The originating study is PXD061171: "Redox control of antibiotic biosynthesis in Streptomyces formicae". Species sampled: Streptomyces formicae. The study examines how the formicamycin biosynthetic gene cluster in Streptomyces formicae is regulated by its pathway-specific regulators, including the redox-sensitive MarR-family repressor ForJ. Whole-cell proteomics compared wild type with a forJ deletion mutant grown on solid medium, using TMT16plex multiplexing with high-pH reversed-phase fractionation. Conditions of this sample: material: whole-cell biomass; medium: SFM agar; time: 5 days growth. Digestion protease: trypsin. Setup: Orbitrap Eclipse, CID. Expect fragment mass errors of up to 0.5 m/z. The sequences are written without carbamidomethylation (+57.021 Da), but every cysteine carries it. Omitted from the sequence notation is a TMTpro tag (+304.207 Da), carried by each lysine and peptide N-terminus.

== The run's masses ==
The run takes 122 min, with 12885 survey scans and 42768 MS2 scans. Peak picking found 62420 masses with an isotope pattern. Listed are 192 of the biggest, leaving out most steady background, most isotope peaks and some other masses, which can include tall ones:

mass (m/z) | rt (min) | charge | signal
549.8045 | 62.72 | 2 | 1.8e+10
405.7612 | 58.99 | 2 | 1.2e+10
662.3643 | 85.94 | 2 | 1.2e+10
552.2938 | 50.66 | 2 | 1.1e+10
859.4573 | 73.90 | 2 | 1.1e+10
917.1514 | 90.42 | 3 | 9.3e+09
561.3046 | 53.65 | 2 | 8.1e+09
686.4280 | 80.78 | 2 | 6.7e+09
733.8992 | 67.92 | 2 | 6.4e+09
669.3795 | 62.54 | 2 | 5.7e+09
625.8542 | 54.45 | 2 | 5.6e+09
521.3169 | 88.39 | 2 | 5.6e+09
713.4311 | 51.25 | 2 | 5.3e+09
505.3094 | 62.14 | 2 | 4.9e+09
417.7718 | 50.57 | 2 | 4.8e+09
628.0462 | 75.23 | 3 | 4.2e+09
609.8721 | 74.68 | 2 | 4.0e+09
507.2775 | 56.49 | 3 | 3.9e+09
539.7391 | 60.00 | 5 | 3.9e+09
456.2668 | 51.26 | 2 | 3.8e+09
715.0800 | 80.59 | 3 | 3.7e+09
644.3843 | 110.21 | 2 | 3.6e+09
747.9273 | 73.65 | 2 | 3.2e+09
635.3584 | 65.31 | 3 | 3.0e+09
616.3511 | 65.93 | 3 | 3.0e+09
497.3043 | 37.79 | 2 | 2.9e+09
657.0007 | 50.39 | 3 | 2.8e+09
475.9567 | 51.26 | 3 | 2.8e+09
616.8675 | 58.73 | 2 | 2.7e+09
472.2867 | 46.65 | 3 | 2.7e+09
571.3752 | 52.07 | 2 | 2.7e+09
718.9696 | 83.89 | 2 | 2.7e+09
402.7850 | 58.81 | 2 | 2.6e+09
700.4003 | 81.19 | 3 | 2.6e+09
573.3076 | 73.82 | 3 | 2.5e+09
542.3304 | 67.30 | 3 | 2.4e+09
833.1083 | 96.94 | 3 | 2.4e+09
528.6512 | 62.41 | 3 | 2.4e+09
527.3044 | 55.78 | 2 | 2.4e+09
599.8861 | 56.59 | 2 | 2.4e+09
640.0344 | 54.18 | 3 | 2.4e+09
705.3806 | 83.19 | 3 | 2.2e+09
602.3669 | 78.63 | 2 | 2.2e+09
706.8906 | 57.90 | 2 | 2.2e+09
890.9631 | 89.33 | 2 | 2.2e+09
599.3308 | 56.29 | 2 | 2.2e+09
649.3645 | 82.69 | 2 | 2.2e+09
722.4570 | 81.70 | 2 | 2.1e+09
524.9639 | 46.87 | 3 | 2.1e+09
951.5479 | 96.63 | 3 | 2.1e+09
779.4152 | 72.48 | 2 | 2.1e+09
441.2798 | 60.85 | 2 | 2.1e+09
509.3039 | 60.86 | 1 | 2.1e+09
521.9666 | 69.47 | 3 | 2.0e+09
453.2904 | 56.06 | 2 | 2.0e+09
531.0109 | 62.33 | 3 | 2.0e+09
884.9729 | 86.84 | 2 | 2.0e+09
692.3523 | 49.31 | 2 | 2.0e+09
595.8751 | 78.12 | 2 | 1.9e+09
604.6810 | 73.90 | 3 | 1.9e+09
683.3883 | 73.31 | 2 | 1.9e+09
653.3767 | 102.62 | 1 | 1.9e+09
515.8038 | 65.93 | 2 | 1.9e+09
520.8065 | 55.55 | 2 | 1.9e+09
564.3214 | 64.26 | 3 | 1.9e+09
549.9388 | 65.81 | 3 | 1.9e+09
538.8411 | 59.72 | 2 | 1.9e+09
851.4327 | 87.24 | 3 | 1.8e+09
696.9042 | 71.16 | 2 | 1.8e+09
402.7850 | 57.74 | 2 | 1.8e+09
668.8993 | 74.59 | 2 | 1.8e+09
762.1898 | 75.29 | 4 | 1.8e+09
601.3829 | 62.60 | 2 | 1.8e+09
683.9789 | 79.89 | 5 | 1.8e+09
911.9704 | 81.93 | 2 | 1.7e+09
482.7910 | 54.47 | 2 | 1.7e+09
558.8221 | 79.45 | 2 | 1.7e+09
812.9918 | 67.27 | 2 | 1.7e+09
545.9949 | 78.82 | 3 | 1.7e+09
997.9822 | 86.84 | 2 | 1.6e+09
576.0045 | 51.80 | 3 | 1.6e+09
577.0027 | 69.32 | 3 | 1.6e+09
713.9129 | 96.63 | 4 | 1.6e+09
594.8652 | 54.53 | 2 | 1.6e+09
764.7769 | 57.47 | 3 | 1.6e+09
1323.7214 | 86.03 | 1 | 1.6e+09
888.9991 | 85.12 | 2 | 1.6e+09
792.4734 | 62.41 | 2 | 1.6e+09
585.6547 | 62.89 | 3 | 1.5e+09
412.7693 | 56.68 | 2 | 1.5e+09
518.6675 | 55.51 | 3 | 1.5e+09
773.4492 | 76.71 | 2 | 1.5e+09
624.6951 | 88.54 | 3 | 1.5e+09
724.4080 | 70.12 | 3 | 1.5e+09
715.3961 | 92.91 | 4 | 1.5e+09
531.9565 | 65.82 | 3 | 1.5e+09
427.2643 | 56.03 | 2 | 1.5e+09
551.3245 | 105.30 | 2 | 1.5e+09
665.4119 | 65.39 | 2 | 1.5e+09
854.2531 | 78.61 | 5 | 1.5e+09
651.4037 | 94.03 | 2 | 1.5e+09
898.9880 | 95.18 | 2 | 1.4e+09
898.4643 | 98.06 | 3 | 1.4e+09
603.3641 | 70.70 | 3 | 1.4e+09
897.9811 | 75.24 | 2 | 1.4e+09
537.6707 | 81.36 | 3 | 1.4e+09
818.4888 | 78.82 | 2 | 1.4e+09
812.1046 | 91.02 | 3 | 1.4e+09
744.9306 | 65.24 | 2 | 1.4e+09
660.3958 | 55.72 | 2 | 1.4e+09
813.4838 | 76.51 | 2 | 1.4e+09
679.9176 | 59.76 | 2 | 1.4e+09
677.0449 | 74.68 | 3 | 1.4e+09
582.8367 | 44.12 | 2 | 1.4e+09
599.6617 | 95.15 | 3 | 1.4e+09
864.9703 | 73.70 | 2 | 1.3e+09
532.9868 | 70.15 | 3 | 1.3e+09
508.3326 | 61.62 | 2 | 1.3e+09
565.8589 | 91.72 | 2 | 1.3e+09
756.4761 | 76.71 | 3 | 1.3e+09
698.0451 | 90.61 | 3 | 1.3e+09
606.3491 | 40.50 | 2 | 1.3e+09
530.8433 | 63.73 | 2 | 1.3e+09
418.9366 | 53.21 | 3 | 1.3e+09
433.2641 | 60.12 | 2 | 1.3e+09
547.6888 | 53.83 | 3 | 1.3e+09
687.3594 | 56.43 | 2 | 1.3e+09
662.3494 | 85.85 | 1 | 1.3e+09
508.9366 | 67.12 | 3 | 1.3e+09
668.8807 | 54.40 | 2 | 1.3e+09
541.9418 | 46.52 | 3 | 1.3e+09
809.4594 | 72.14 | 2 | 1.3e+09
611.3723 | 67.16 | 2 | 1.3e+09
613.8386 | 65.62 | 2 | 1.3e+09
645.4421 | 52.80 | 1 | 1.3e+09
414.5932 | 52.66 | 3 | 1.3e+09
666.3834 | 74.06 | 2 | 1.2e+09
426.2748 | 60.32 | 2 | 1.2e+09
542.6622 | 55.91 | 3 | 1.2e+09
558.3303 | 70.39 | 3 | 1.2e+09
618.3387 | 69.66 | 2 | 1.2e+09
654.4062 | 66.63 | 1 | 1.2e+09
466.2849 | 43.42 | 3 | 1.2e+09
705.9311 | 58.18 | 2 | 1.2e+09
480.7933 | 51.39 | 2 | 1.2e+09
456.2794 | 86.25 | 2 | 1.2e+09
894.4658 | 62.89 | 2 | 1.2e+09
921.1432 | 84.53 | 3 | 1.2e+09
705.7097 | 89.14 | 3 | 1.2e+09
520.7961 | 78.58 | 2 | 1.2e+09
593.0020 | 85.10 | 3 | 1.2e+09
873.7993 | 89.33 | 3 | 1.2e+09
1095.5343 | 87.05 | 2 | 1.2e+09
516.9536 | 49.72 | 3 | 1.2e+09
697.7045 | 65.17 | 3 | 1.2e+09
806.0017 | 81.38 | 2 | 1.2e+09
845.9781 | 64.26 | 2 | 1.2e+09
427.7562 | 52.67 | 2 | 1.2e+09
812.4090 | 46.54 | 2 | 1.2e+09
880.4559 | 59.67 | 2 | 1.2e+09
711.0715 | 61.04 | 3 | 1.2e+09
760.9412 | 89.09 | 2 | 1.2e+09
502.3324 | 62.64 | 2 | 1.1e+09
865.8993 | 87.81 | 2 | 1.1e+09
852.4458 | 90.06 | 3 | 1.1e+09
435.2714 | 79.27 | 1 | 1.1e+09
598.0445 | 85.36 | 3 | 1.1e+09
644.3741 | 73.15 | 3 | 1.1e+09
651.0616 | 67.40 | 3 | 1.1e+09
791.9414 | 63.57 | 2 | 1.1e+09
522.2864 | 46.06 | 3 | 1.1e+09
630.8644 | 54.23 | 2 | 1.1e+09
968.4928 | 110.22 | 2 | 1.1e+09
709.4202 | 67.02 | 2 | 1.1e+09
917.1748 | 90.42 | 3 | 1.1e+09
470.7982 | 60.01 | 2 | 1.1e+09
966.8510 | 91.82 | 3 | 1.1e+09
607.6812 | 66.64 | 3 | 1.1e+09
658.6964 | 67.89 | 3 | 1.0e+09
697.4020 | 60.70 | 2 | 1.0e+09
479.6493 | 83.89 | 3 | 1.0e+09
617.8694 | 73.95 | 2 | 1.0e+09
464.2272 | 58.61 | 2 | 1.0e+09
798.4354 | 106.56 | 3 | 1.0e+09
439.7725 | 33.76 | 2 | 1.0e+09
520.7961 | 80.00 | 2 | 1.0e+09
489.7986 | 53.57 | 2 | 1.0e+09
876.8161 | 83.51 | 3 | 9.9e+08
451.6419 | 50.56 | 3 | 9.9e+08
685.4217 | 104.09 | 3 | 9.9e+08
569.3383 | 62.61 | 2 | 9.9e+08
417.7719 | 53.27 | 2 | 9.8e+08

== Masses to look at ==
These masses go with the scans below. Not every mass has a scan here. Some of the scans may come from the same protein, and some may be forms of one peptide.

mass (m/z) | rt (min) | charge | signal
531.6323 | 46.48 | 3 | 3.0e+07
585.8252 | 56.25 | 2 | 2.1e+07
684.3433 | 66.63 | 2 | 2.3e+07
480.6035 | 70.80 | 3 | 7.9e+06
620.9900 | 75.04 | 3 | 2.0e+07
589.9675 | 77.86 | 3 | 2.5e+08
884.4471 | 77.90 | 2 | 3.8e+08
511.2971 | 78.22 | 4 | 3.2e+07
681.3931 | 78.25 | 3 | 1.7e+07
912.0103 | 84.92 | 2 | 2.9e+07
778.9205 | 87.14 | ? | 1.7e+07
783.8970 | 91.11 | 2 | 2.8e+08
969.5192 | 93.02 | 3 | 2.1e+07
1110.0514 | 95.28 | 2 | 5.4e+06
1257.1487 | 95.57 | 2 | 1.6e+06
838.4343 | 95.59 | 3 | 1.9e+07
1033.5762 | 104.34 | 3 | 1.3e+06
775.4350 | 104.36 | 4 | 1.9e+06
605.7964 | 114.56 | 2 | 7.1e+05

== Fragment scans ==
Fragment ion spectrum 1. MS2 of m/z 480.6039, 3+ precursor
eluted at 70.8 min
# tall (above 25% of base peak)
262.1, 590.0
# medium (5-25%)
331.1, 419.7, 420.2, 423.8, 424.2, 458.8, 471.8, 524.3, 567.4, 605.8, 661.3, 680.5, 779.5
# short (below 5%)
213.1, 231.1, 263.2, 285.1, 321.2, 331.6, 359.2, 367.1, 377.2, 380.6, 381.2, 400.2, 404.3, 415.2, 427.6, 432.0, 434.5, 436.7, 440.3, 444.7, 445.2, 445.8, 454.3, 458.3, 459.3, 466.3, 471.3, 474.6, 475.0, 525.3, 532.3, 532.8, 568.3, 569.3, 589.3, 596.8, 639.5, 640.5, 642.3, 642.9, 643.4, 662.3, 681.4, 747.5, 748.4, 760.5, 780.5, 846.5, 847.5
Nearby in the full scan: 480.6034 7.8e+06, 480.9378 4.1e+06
Interpretation: VYLVHFDSR
Chance of being right: 99%
From: TerD domain-containing protein (KY5_5934c, A0A291QH69)
Assignments: y2 (262.1), y3 (377.2), y4 (524.3), y5 (661.3), y5²⁺ (331.1), y6 (760.5), b1 (404.3), b2 (567.4), b3 (680.5), b4 (779.5), b5²⁺ (458.8), b7²⁺ (590.0), y4 13C (525.3), b2 13C (568.3), y5 13C (662.3), b3 13C (681.4), b4 13C (780.5)

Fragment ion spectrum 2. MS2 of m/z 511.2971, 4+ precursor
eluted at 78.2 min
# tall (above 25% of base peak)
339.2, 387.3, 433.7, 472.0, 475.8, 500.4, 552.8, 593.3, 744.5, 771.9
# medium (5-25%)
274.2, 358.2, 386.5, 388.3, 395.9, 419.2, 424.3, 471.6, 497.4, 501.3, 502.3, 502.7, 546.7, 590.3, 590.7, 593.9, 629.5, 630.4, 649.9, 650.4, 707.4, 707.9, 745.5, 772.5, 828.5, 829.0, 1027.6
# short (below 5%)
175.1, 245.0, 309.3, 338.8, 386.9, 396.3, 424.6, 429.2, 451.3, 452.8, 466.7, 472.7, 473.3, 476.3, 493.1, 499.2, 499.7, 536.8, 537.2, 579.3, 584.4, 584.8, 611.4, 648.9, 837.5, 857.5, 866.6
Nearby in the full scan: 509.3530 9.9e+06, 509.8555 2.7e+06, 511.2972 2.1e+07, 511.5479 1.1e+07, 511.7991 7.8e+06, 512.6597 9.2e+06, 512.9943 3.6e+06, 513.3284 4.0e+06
Interpretation: RREPGDGLLDELIVR
Chance of being right: 99%
From: Putative cytochrome P450 (KY5_6369c, A0A291QIN3)
Assignments: y1 (175.1), y2 (274.2), y3 (387.3), y4 (500.4), y5 (629.5), y6 (744.5), y7 (857.5), y7²⁺ (429.2), y9 (1027.6), y12²⁺ (648.9), b2²⁺ (309.3), b7²⁺ (536.8), b8²⁺ (593.3), b9²⁺ (649.9), b9³⁺ (433.7), b10²⁺ (707.4), b10³⁺ (472.0), b11²⁺ (771.9), b12²⁺ (828.5), b12³⁺ (552.8), y5-H2O (611.4), y3 13C (388.3), y4 13C (501.3), y5 13C (630.4), y6 13C (745.5)

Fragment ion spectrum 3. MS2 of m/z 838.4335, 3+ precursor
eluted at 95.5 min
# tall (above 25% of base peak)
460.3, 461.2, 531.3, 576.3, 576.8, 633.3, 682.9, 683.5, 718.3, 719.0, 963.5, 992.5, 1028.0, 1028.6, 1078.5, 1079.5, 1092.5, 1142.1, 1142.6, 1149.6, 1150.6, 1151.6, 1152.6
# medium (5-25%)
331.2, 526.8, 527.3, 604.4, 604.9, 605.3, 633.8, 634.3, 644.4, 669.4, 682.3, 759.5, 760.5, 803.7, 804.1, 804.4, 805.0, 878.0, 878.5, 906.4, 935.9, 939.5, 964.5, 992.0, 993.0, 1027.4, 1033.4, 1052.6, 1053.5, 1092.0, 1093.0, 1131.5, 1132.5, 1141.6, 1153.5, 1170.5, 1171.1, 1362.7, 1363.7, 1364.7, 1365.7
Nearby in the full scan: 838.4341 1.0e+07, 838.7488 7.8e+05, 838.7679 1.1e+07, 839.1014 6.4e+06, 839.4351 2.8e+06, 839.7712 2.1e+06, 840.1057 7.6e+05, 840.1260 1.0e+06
Interpretation: DALSTM[Oxidation]LVGGVADGFDLAEVGR
Chance of being right: 99%
From: Ferritin-like domain-containing protein (KY5_5275, A0A291QFQ9)
Assignments: y3 (331.2), y4 (460.3), y5 (531.3), y6 (644.4), y7 (759.5), y8 (906.4), y9 (963.5), y10 (1078.5), y11 (1149.6), y14 (1362.7), y14²⁺ (682.3), b3 (604.4), b6 (939.5), b7 (1052.6), b8 (1151.6), b11 (1364.7), b11²⁺ (682.9), b12²⁺ (718.3), b14²⁺ (804.4), b15²⁺ (878.0), b17²⁺ (992.5), b18²⁺ (1028.0), b19²⁺ (1092.5), b20²⁺ (1142.1), y11-H2O (1131.5), a3 (576.3), y11-NH3 or b20-H2O²⁺ (1132.5), y7 13C (760.5), y9 13C (964.5), b7 13C (1053.5), y10 13C (1079.5), b8 13C (1152.6), b11 13C (1365.7)

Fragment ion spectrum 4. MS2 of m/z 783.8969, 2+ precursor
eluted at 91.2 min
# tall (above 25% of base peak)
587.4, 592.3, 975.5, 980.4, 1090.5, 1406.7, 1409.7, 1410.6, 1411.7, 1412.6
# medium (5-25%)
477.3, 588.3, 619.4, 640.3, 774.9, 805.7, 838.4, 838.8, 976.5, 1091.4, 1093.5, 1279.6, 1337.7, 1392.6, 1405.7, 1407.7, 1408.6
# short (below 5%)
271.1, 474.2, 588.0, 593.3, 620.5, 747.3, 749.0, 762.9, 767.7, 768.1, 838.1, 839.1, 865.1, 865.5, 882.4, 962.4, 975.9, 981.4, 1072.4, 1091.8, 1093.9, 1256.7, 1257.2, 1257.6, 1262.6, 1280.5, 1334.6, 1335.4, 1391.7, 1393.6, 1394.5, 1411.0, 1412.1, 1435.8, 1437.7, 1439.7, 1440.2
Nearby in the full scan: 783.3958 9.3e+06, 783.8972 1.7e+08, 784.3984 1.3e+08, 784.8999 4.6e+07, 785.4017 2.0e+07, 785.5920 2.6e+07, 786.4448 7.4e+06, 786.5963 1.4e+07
Interpretation: GDDWSDLWLR
Chance of being right: 99%
From: WD40 domain protein beta Propeller (KY5_5701, A0A291QG87)
Assignments: y3 (474.2), y4 (587.4), y7 (975.5), y8 (1090.5), b2 (477.3), b3 (592.3), b5 (865.5), b6 (980.4), b7 (1093.5), b8 (1279.6), b9 (1392.6), y2-NH3 (271.1), y8-H2O (1072.4), b6-H2O (962.4), b8-NH3 (1262.6), precursor-H2O²⁺ (774.9), b3 13C (593.3), b6 13C (981.4), y8 13C (1091.4), b8 13C (1280.5), b9 13C (1393.6)

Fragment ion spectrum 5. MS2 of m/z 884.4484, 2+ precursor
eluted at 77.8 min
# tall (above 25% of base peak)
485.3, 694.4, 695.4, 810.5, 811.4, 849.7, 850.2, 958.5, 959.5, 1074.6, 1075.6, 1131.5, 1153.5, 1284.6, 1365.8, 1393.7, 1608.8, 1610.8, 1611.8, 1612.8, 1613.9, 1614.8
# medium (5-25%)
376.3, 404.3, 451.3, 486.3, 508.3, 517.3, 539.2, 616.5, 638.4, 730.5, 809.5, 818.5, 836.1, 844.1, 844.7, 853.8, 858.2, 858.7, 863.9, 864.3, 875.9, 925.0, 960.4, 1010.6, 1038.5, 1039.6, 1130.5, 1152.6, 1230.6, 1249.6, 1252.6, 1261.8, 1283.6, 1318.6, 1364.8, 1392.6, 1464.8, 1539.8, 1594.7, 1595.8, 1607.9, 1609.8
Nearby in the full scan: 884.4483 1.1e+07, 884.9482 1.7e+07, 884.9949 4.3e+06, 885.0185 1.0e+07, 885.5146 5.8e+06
Interpretation: AYVGDSIASDFYR
Chance of being right: 90%
From: Ferritin-like domain-containing protein (KY5_5275, A0A291QFQ9)
Assignments: y3 (485.3), y8 (958.5), y10 (1130.5), y12 (1392.6), b1 (376.3), b2 (539.2), b3 (638.4), b5 (810.5), b7 (1010.6), b10 (1283.6), y3 13C (486.3), b5 13C (811.4)

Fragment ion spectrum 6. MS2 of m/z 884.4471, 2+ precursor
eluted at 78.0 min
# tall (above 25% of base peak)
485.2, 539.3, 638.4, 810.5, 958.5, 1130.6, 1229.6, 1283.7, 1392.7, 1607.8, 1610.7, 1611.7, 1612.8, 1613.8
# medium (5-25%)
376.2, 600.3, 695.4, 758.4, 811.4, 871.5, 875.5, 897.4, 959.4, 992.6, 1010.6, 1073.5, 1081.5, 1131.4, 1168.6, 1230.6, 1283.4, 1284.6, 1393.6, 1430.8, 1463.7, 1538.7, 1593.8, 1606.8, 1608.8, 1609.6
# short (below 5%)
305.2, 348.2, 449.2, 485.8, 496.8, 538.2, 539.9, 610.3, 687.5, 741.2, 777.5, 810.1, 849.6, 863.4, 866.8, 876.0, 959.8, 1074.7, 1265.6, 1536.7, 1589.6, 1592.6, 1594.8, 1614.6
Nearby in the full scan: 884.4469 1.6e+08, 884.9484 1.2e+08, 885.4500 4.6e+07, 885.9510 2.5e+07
Same precursor as scan 5 and at about the same time. The peaks in common include scan 5's b3, b5, b7, b10, y3, y8, y10 and y12.
Interpretation: AYVGDSIASDFYR
Chance of being right: 99%
From: Ferritin-like domain-containing protein (KY5_5275, A0A291QFQ9)
Assignments: y3 (485.2), y4 (600.3), y5 (687.5), y6 (758.4), y7 (871.5), y8 (958.5), y9 (1073.5), y10 (1130.6), y11 (1229.6), y12 (1392.7), b1 (376.2), b2 (539.3), b3 (638.4), b4 (695.4), b5 (810.5), b6 (897.4), b7 (1010.6), b8 (1081.5), b9 (1168.6), b10 (1283.7), b11 (1430.8), b12 (1593.8), b7-H2O (992.6), b10-H2O (1265.6), a3 (610.3), precursor-H2O²⁺ (875.5), b5 13C (811.4), y8 13C (959.4), y9 13C (1074.7), y10 13C (1131.4), y11 13C (1230.6), b10 13C (1284.6), y12 13C (1393.6), b12 13C (1594.8)

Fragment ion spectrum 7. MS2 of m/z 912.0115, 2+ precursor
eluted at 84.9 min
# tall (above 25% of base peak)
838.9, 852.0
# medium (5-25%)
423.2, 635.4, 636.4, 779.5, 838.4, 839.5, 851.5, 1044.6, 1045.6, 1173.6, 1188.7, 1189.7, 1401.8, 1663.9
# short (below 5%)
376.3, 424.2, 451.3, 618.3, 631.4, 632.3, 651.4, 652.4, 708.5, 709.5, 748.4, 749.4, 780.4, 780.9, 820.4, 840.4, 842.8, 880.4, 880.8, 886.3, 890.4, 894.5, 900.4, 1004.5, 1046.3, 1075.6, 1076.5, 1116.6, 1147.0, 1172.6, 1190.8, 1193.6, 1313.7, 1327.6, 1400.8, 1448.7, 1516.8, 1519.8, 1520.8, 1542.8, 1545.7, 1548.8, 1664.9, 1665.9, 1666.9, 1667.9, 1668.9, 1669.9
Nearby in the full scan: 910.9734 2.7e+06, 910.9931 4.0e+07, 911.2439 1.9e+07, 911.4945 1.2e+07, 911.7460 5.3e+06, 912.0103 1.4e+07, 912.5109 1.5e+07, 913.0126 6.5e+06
Interpretation: unknown

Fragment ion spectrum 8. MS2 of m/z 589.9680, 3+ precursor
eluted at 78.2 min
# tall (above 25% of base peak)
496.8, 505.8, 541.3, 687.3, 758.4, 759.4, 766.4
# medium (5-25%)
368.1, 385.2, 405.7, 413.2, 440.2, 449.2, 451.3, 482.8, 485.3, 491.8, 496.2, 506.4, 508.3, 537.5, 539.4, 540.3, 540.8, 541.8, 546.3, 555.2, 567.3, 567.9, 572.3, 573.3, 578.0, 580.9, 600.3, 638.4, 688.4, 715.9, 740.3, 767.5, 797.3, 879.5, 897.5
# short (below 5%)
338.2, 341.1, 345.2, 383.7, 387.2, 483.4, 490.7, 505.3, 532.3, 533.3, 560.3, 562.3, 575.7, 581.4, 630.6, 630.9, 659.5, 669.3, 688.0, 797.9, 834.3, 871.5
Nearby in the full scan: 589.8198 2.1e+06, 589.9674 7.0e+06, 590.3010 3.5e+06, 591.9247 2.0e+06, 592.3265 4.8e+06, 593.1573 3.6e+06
Same neutral mass as scan 5, at another charge and at about the same time. Recurring here: scan 5's b2, b3 and y3.
Interpretation: AYVGDSIASDFYR
Chance of being right: 99%
From: Ferritin-like domain-containing protein (KY5_5275, A0A291QFQ9)
Assignments: y2 (338.2), y3 (485.3), y4 (600.3), y5 (687.3), y6 (758.4), y7 (871.5), y9²⁺ (537.5), b2 (539.4), b3 (638.4), b6 (897.5), b6²⁺ (449.2), b7²⁺ (505.8), b8²⁺ (541.3), b11²⁺ (715.9), b12²⁺ (797.3), y5-H2O (669.3), b6-H2O (879.5), b6-H2O²⁺ (440.2), b7-H2O²⁺ (496.8), y6 13C (759.4)

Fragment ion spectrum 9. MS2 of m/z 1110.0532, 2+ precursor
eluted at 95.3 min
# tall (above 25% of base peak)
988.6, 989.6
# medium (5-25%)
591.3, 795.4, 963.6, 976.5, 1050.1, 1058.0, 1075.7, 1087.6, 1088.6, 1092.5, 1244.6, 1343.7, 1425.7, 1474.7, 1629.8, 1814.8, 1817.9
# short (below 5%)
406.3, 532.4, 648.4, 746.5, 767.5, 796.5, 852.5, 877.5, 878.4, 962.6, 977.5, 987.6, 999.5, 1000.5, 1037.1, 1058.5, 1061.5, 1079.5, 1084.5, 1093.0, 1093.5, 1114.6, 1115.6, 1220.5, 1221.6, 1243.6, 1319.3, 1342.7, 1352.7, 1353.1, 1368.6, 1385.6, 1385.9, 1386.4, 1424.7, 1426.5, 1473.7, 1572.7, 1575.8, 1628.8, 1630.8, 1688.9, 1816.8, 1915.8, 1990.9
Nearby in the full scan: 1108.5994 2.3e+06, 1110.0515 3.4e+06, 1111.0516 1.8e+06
Interpretation: TGQGFGFDEVMTLELDR
Chance of being right: 99%
From: TerD domain-containing protein (KY5_5934c, A0A291QH69)
Assignments: y4 (532.4), y6 (746.5), y7 (877.5), y8 (976.5), y10 (1220.5), y12 (1424.7), y14 (1628.8), b1 (406.3), b3 (591.3), b4 (648.4), b5 (795.4), b6 (852.5), b7 (999.5), b8 (1114.6), b9 (1243.6), b10 (1342.7), b11 (1473.7), b14 (1816.8), y9-H2O (1087.6), y9-NH3 (1088.6), a5 (767.5), b5 13C (796.5), y7 13C (878.4), b8 13C (1115.6)

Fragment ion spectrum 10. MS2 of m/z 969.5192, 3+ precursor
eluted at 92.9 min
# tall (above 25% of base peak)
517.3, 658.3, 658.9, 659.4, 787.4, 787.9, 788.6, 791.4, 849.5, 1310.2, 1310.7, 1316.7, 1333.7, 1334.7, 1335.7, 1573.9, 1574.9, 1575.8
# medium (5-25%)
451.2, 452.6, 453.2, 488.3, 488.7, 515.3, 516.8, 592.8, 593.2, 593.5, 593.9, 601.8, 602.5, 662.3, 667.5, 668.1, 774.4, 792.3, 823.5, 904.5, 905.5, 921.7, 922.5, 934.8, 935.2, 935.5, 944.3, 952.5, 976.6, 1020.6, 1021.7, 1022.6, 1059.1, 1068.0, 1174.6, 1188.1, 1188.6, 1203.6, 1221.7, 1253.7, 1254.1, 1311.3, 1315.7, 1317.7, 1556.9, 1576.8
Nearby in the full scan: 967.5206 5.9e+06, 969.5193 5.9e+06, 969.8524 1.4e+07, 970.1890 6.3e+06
Interpretation: EDIEIAGSTIPANDGVVFSTALINR
Chance of being right: 90%
From: Putative cytochrome P450 (KY5_6369c, A0A291QIN3)
Assignments: y4 (515.3), y7 (774.4), y9 (1020.6), y15 (1573.9), y15²⁺ (787.9), b3 (662.3), b4 (791.4), b5 (904.5), b10 (1333.7), b10-H2O (1315.7), b16-H2O²⁺ (935.2), b4 13C (792.3), b5 13C (905.5), b10 13C (1334.7)

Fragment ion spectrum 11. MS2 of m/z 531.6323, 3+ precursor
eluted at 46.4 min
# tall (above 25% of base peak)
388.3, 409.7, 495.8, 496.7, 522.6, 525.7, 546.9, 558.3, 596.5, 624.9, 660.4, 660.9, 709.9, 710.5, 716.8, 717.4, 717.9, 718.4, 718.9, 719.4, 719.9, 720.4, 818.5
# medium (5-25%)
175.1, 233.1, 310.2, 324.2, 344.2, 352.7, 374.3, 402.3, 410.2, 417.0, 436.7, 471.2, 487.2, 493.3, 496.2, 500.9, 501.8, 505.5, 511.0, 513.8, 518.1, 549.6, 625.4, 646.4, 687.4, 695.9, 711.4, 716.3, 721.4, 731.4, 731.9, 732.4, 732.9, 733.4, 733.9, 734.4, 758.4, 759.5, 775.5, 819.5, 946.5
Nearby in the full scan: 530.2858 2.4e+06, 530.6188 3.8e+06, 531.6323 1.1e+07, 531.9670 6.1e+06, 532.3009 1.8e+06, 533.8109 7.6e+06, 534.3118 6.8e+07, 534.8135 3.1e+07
Interpretation: RGEGAPYGVGAVR
Chance of being right: 99%
From: Uncharacterized protein (KY5_5897c, A0A291QHJ9)
Assignments: y1 (175.1), y4 (402.3), y6 (558.3), y8 (818.5), y8²⁺ (409.7), y10 (946.5), b3²⁺ (324.2), b5 (775.5), b5²⁺ (388.3), b8²⁺ (546.9), b9²⁺ (596.5), b10²⁺ (624.9), b11²⁺ (660.4), b12²⁺ (709.9), b4-NH3 (687.4), b5-NH3 (758.4), b7²⁺ or b2 (518.1), precursor-H2O³⁺ (525.7), b5-NH3 13C (759.5), y8 13C (819.5)

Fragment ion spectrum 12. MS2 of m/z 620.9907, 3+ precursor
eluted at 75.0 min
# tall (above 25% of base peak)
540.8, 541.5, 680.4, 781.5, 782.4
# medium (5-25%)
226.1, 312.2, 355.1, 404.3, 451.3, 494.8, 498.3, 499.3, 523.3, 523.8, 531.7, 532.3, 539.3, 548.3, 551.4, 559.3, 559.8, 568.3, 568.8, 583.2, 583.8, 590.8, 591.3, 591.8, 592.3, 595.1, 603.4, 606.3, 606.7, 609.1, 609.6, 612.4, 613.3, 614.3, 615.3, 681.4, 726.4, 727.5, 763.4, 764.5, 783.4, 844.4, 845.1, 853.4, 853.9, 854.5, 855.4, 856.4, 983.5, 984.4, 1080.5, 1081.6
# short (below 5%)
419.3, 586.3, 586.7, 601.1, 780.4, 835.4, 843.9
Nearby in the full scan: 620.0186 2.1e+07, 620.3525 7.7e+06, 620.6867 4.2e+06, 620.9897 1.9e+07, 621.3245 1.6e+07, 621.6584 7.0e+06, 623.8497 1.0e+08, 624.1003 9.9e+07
Interpretation: VFETPQELDWHR
Chance of being right: 99%
From: Putative cytochrome P450 (KY5_6369c, A0A291QIN3)
Assignments: y2 (312.2), y3 (498.3), y4 (613.3), y5 (726.4), y6 (855.4), y7 (983.5), y8 (1080.5), y8²⁺ (540.8), y9²⁺ (591.3), b1 (404.3), b2 (551.4), b3 (680.4), b4 (781.5), b7²⁺ (568.3), b11²⁺ (844.4), y6-H2O²⁺ (419.3), y8-H2O²⁺ (531.7), b4-H2O (763.4), b6-H2O²⁺ (494.8), b7-H2O²⁺ (559.3), y3 13C (499.3), y4 13C (614.3), b3 13C (681.4), b4-H2O 13C (764.5), b4 13C (782.4)

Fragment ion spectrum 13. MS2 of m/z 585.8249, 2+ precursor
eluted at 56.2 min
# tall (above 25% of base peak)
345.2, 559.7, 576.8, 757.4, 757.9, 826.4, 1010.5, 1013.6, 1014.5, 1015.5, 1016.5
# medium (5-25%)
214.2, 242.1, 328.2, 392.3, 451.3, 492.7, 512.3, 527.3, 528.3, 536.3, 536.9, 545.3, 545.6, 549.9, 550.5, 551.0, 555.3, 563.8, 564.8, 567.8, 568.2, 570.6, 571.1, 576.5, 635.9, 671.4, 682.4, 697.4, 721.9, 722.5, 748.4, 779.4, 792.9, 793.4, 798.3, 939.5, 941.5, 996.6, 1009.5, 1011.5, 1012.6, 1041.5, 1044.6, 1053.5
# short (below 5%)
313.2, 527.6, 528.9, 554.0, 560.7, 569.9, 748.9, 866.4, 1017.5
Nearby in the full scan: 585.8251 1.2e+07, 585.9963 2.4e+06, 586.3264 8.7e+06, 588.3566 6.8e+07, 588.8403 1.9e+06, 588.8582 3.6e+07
Interpretation: SGFTEIGR
Chance of being right: 90%
Also possible: ASYAELGR [10%]
The fragments do not clearly separate these candidates.
From: Putative methyltransferase (KY5_2605c, A0A291Q820)
Assignments for the leading candidate: y3 (345.2), y6 (722.5), y7 (779.4), b1 (392.3), b4 (697.4), b5 (826.4), b6 (939.5), b7 (996.6), y2-H2O (214.2), y3-NH3 (328.2), a3 (568.2), precursor-H2O²⁺ (576.8)

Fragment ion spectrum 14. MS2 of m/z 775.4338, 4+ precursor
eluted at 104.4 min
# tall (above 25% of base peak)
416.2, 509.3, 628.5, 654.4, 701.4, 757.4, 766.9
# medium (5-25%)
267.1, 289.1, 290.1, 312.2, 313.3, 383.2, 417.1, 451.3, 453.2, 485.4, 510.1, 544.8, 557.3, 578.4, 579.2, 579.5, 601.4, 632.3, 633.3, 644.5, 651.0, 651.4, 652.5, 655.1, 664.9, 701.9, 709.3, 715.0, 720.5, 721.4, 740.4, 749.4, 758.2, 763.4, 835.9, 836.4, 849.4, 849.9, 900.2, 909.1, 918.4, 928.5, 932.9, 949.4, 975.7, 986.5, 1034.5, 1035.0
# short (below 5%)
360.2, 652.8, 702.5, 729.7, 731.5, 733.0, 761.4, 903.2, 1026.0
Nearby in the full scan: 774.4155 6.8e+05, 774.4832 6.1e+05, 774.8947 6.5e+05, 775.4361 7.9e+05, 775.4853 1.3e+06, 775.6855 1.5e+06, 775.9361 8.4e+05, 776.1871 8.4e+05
Interpretation: AVATLAEAGLVTGVITQNVDGLQQAAGAR
Chance of being right: 90%
From: NAD-dependent protein deacetylase (cobB, A0A291QMQ3)
Assignments: y7 (701.4), y10 (986.5), y14²⁺ (715.0), y17²⁺ (849.4), y18²⁺ (900.2), y19²⁺ (949.4), y21²⁺ (1034.5), b6²⁺ (416.2), b9²⁺ (544.8), b10²⁺ (601.4), b11²⁺ (651.0)

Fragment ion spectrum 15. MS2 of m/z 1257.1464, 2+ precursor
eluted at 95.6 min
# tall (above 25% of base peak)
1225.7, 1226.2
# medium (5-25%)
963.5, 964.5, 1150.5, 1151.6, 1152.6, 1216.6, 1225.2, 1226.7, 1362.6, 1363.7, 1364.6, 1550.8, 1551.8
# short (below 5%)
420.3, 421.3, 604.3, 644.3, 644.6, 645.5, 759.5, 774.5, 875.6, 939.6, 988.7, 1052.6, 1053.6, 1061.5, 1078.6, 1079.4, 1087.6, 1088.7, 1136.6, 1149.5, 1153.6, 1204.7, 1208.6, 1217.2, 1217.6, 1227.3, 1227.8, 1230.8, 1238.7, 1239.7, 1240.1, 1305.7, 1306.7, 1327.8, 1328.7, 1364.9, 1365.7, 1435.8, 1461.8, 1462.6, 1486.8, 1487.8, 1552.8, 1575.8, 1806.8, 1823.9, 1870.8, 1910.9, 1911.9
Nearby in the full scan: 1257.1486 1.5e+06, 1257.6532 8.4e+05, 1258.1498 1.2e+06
Same neutral mass as scan 3, at another charge and at about the same time. Shared peaks include that scan's b3, b7, b8, y6, y7, y9, y11 and y14.
Interpretation: DALSTM[Oxidation]LVGGVADGFDLAEVGR
Chance of being right: 99%
From: Ferritin-like domain-containing protein (KY5_5275, A0A291QFQ9)
Assignments: y6 (644.3), y7 (759.5), y9 (963.5), y11 (1149.5), y13 (1305.7), y14 (1362.6), b1 (420.3), b3 (604.3), b7 (1052.6), b8 (1151.6), b9 (1208.6), b12 (1435.8), b13 (1550.8), y10-NH3 (1061.5), b1 13C (421.3), b7 13C (1053.6), b8 13C (1152.6), y13 13C (1306.7), y14 13C (1363.7)

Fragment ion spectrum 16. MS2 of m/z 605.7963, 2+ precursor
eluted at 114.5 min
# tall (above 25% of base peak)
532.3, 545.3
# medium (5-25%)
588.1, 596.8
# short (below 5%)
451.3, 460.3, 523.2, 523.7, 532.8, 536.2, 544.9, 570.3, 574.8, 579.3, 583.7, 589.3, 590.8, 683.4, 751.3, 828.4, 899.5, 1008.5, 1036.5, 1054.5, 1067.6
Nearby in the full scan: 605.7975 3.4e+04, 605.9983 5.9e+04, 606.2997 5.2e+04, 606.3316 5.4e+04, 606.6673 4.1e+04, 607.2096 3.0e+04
Interpretation: no confident match

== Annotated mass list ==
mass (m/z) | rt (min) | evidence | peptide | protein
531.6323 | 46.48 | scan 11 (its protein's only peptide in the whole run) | RGEGAPYGVGAVR | Uncharacterized protein (A0A291QHJ9) (rests on one peptide)
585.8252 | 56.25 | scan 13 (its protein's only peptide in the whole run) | SGFTEIGR | Putative methyltransferase (A0A291Q820) (rests on one peptide)
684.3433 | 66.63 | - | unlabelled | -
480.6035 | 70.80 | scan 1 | VYLVHFDSR | TerD domain-containing protein (A0A291QH69)
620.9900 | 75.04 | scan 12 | VFETPQELDWHR | Putative cytochrome P450 (A0A291QIN3)
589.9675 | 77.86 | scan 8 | AYVGDSIASDFYR | Ferritin-like domain-containing protein (A0A291QFQ9)
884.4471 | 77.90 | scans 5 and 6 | AYVGDSIASDFYR | Ferritin-like domain-containing protein (A0A291QFQ9)
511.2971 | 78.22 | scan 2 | RREPGDGLLDELIVR | Putative cytochrome P450 (A0A291QIN3)
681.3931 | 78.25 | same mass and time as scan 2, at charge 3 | RREPGDGLLDELIVR | Putative cytochrome P450 (A0A291QIN3)
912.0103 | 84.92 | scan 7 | unlabelled | -
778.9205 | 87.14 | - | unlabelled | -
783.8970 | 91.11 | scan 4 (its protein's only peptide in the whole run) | GDDWSDLWLR | WD40 domain protein beta Propeller (A0A291QG87) (rests on one peptide)
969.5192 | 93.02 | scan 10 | EDIEIAGSTIPANDGVVFSTALINR | Putative cytochrome P450 (A0A291QIN3)
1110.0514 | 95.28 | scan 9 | TGQGFGFDEVMTLELDR | TerD domain-containing protein (A0A291QH69)
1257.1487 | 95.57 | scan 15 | DALSTM[Oxidation]LVGGVADGFDLAEVGR | Ferritin-like domain-containing protein (A0A291QFQ9)
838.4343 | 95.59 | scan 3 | DALSTM[Oxidation]LVGGVADGFDLAEVGR | Ferritin-like domain-containing protein (A0A291QFQ9)
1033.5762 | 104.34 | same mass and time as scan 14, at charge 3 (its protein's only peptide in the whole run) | AVATLAEAGLVTGVITQNVDGLQQAAGAR | cobB (rests on one peptide)
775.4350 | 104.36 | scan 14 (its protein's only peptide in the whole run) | AVATLAEAGLVTGVITQNVDGLQQAAGAR | cobB (rests on one peptide)
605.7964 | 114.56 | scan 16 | unlabelled | -

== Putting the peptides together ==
- Scans 1 and 9: 2 peptides of TerD domain-containing protein (KY5_5934c, A0A291QH69). These scans cover residues 46-54 and 68-84 of its 175 residues.
- Scans 2, 10 and 12: 3 peptides of Putative cytochrome P450 (KY5_6369c, A0A291QIN3). These scans cover residues 198-212, 294-318 and 322-333 of its 399 residues.
- Scans 3, 5, 6, 8 and 15: 2 peptides of Ferritin-like domain-containing protein (KY5_5275, A0A291QFQ9). These scans cover residues 154-166 and 234-255 of its 275 residues.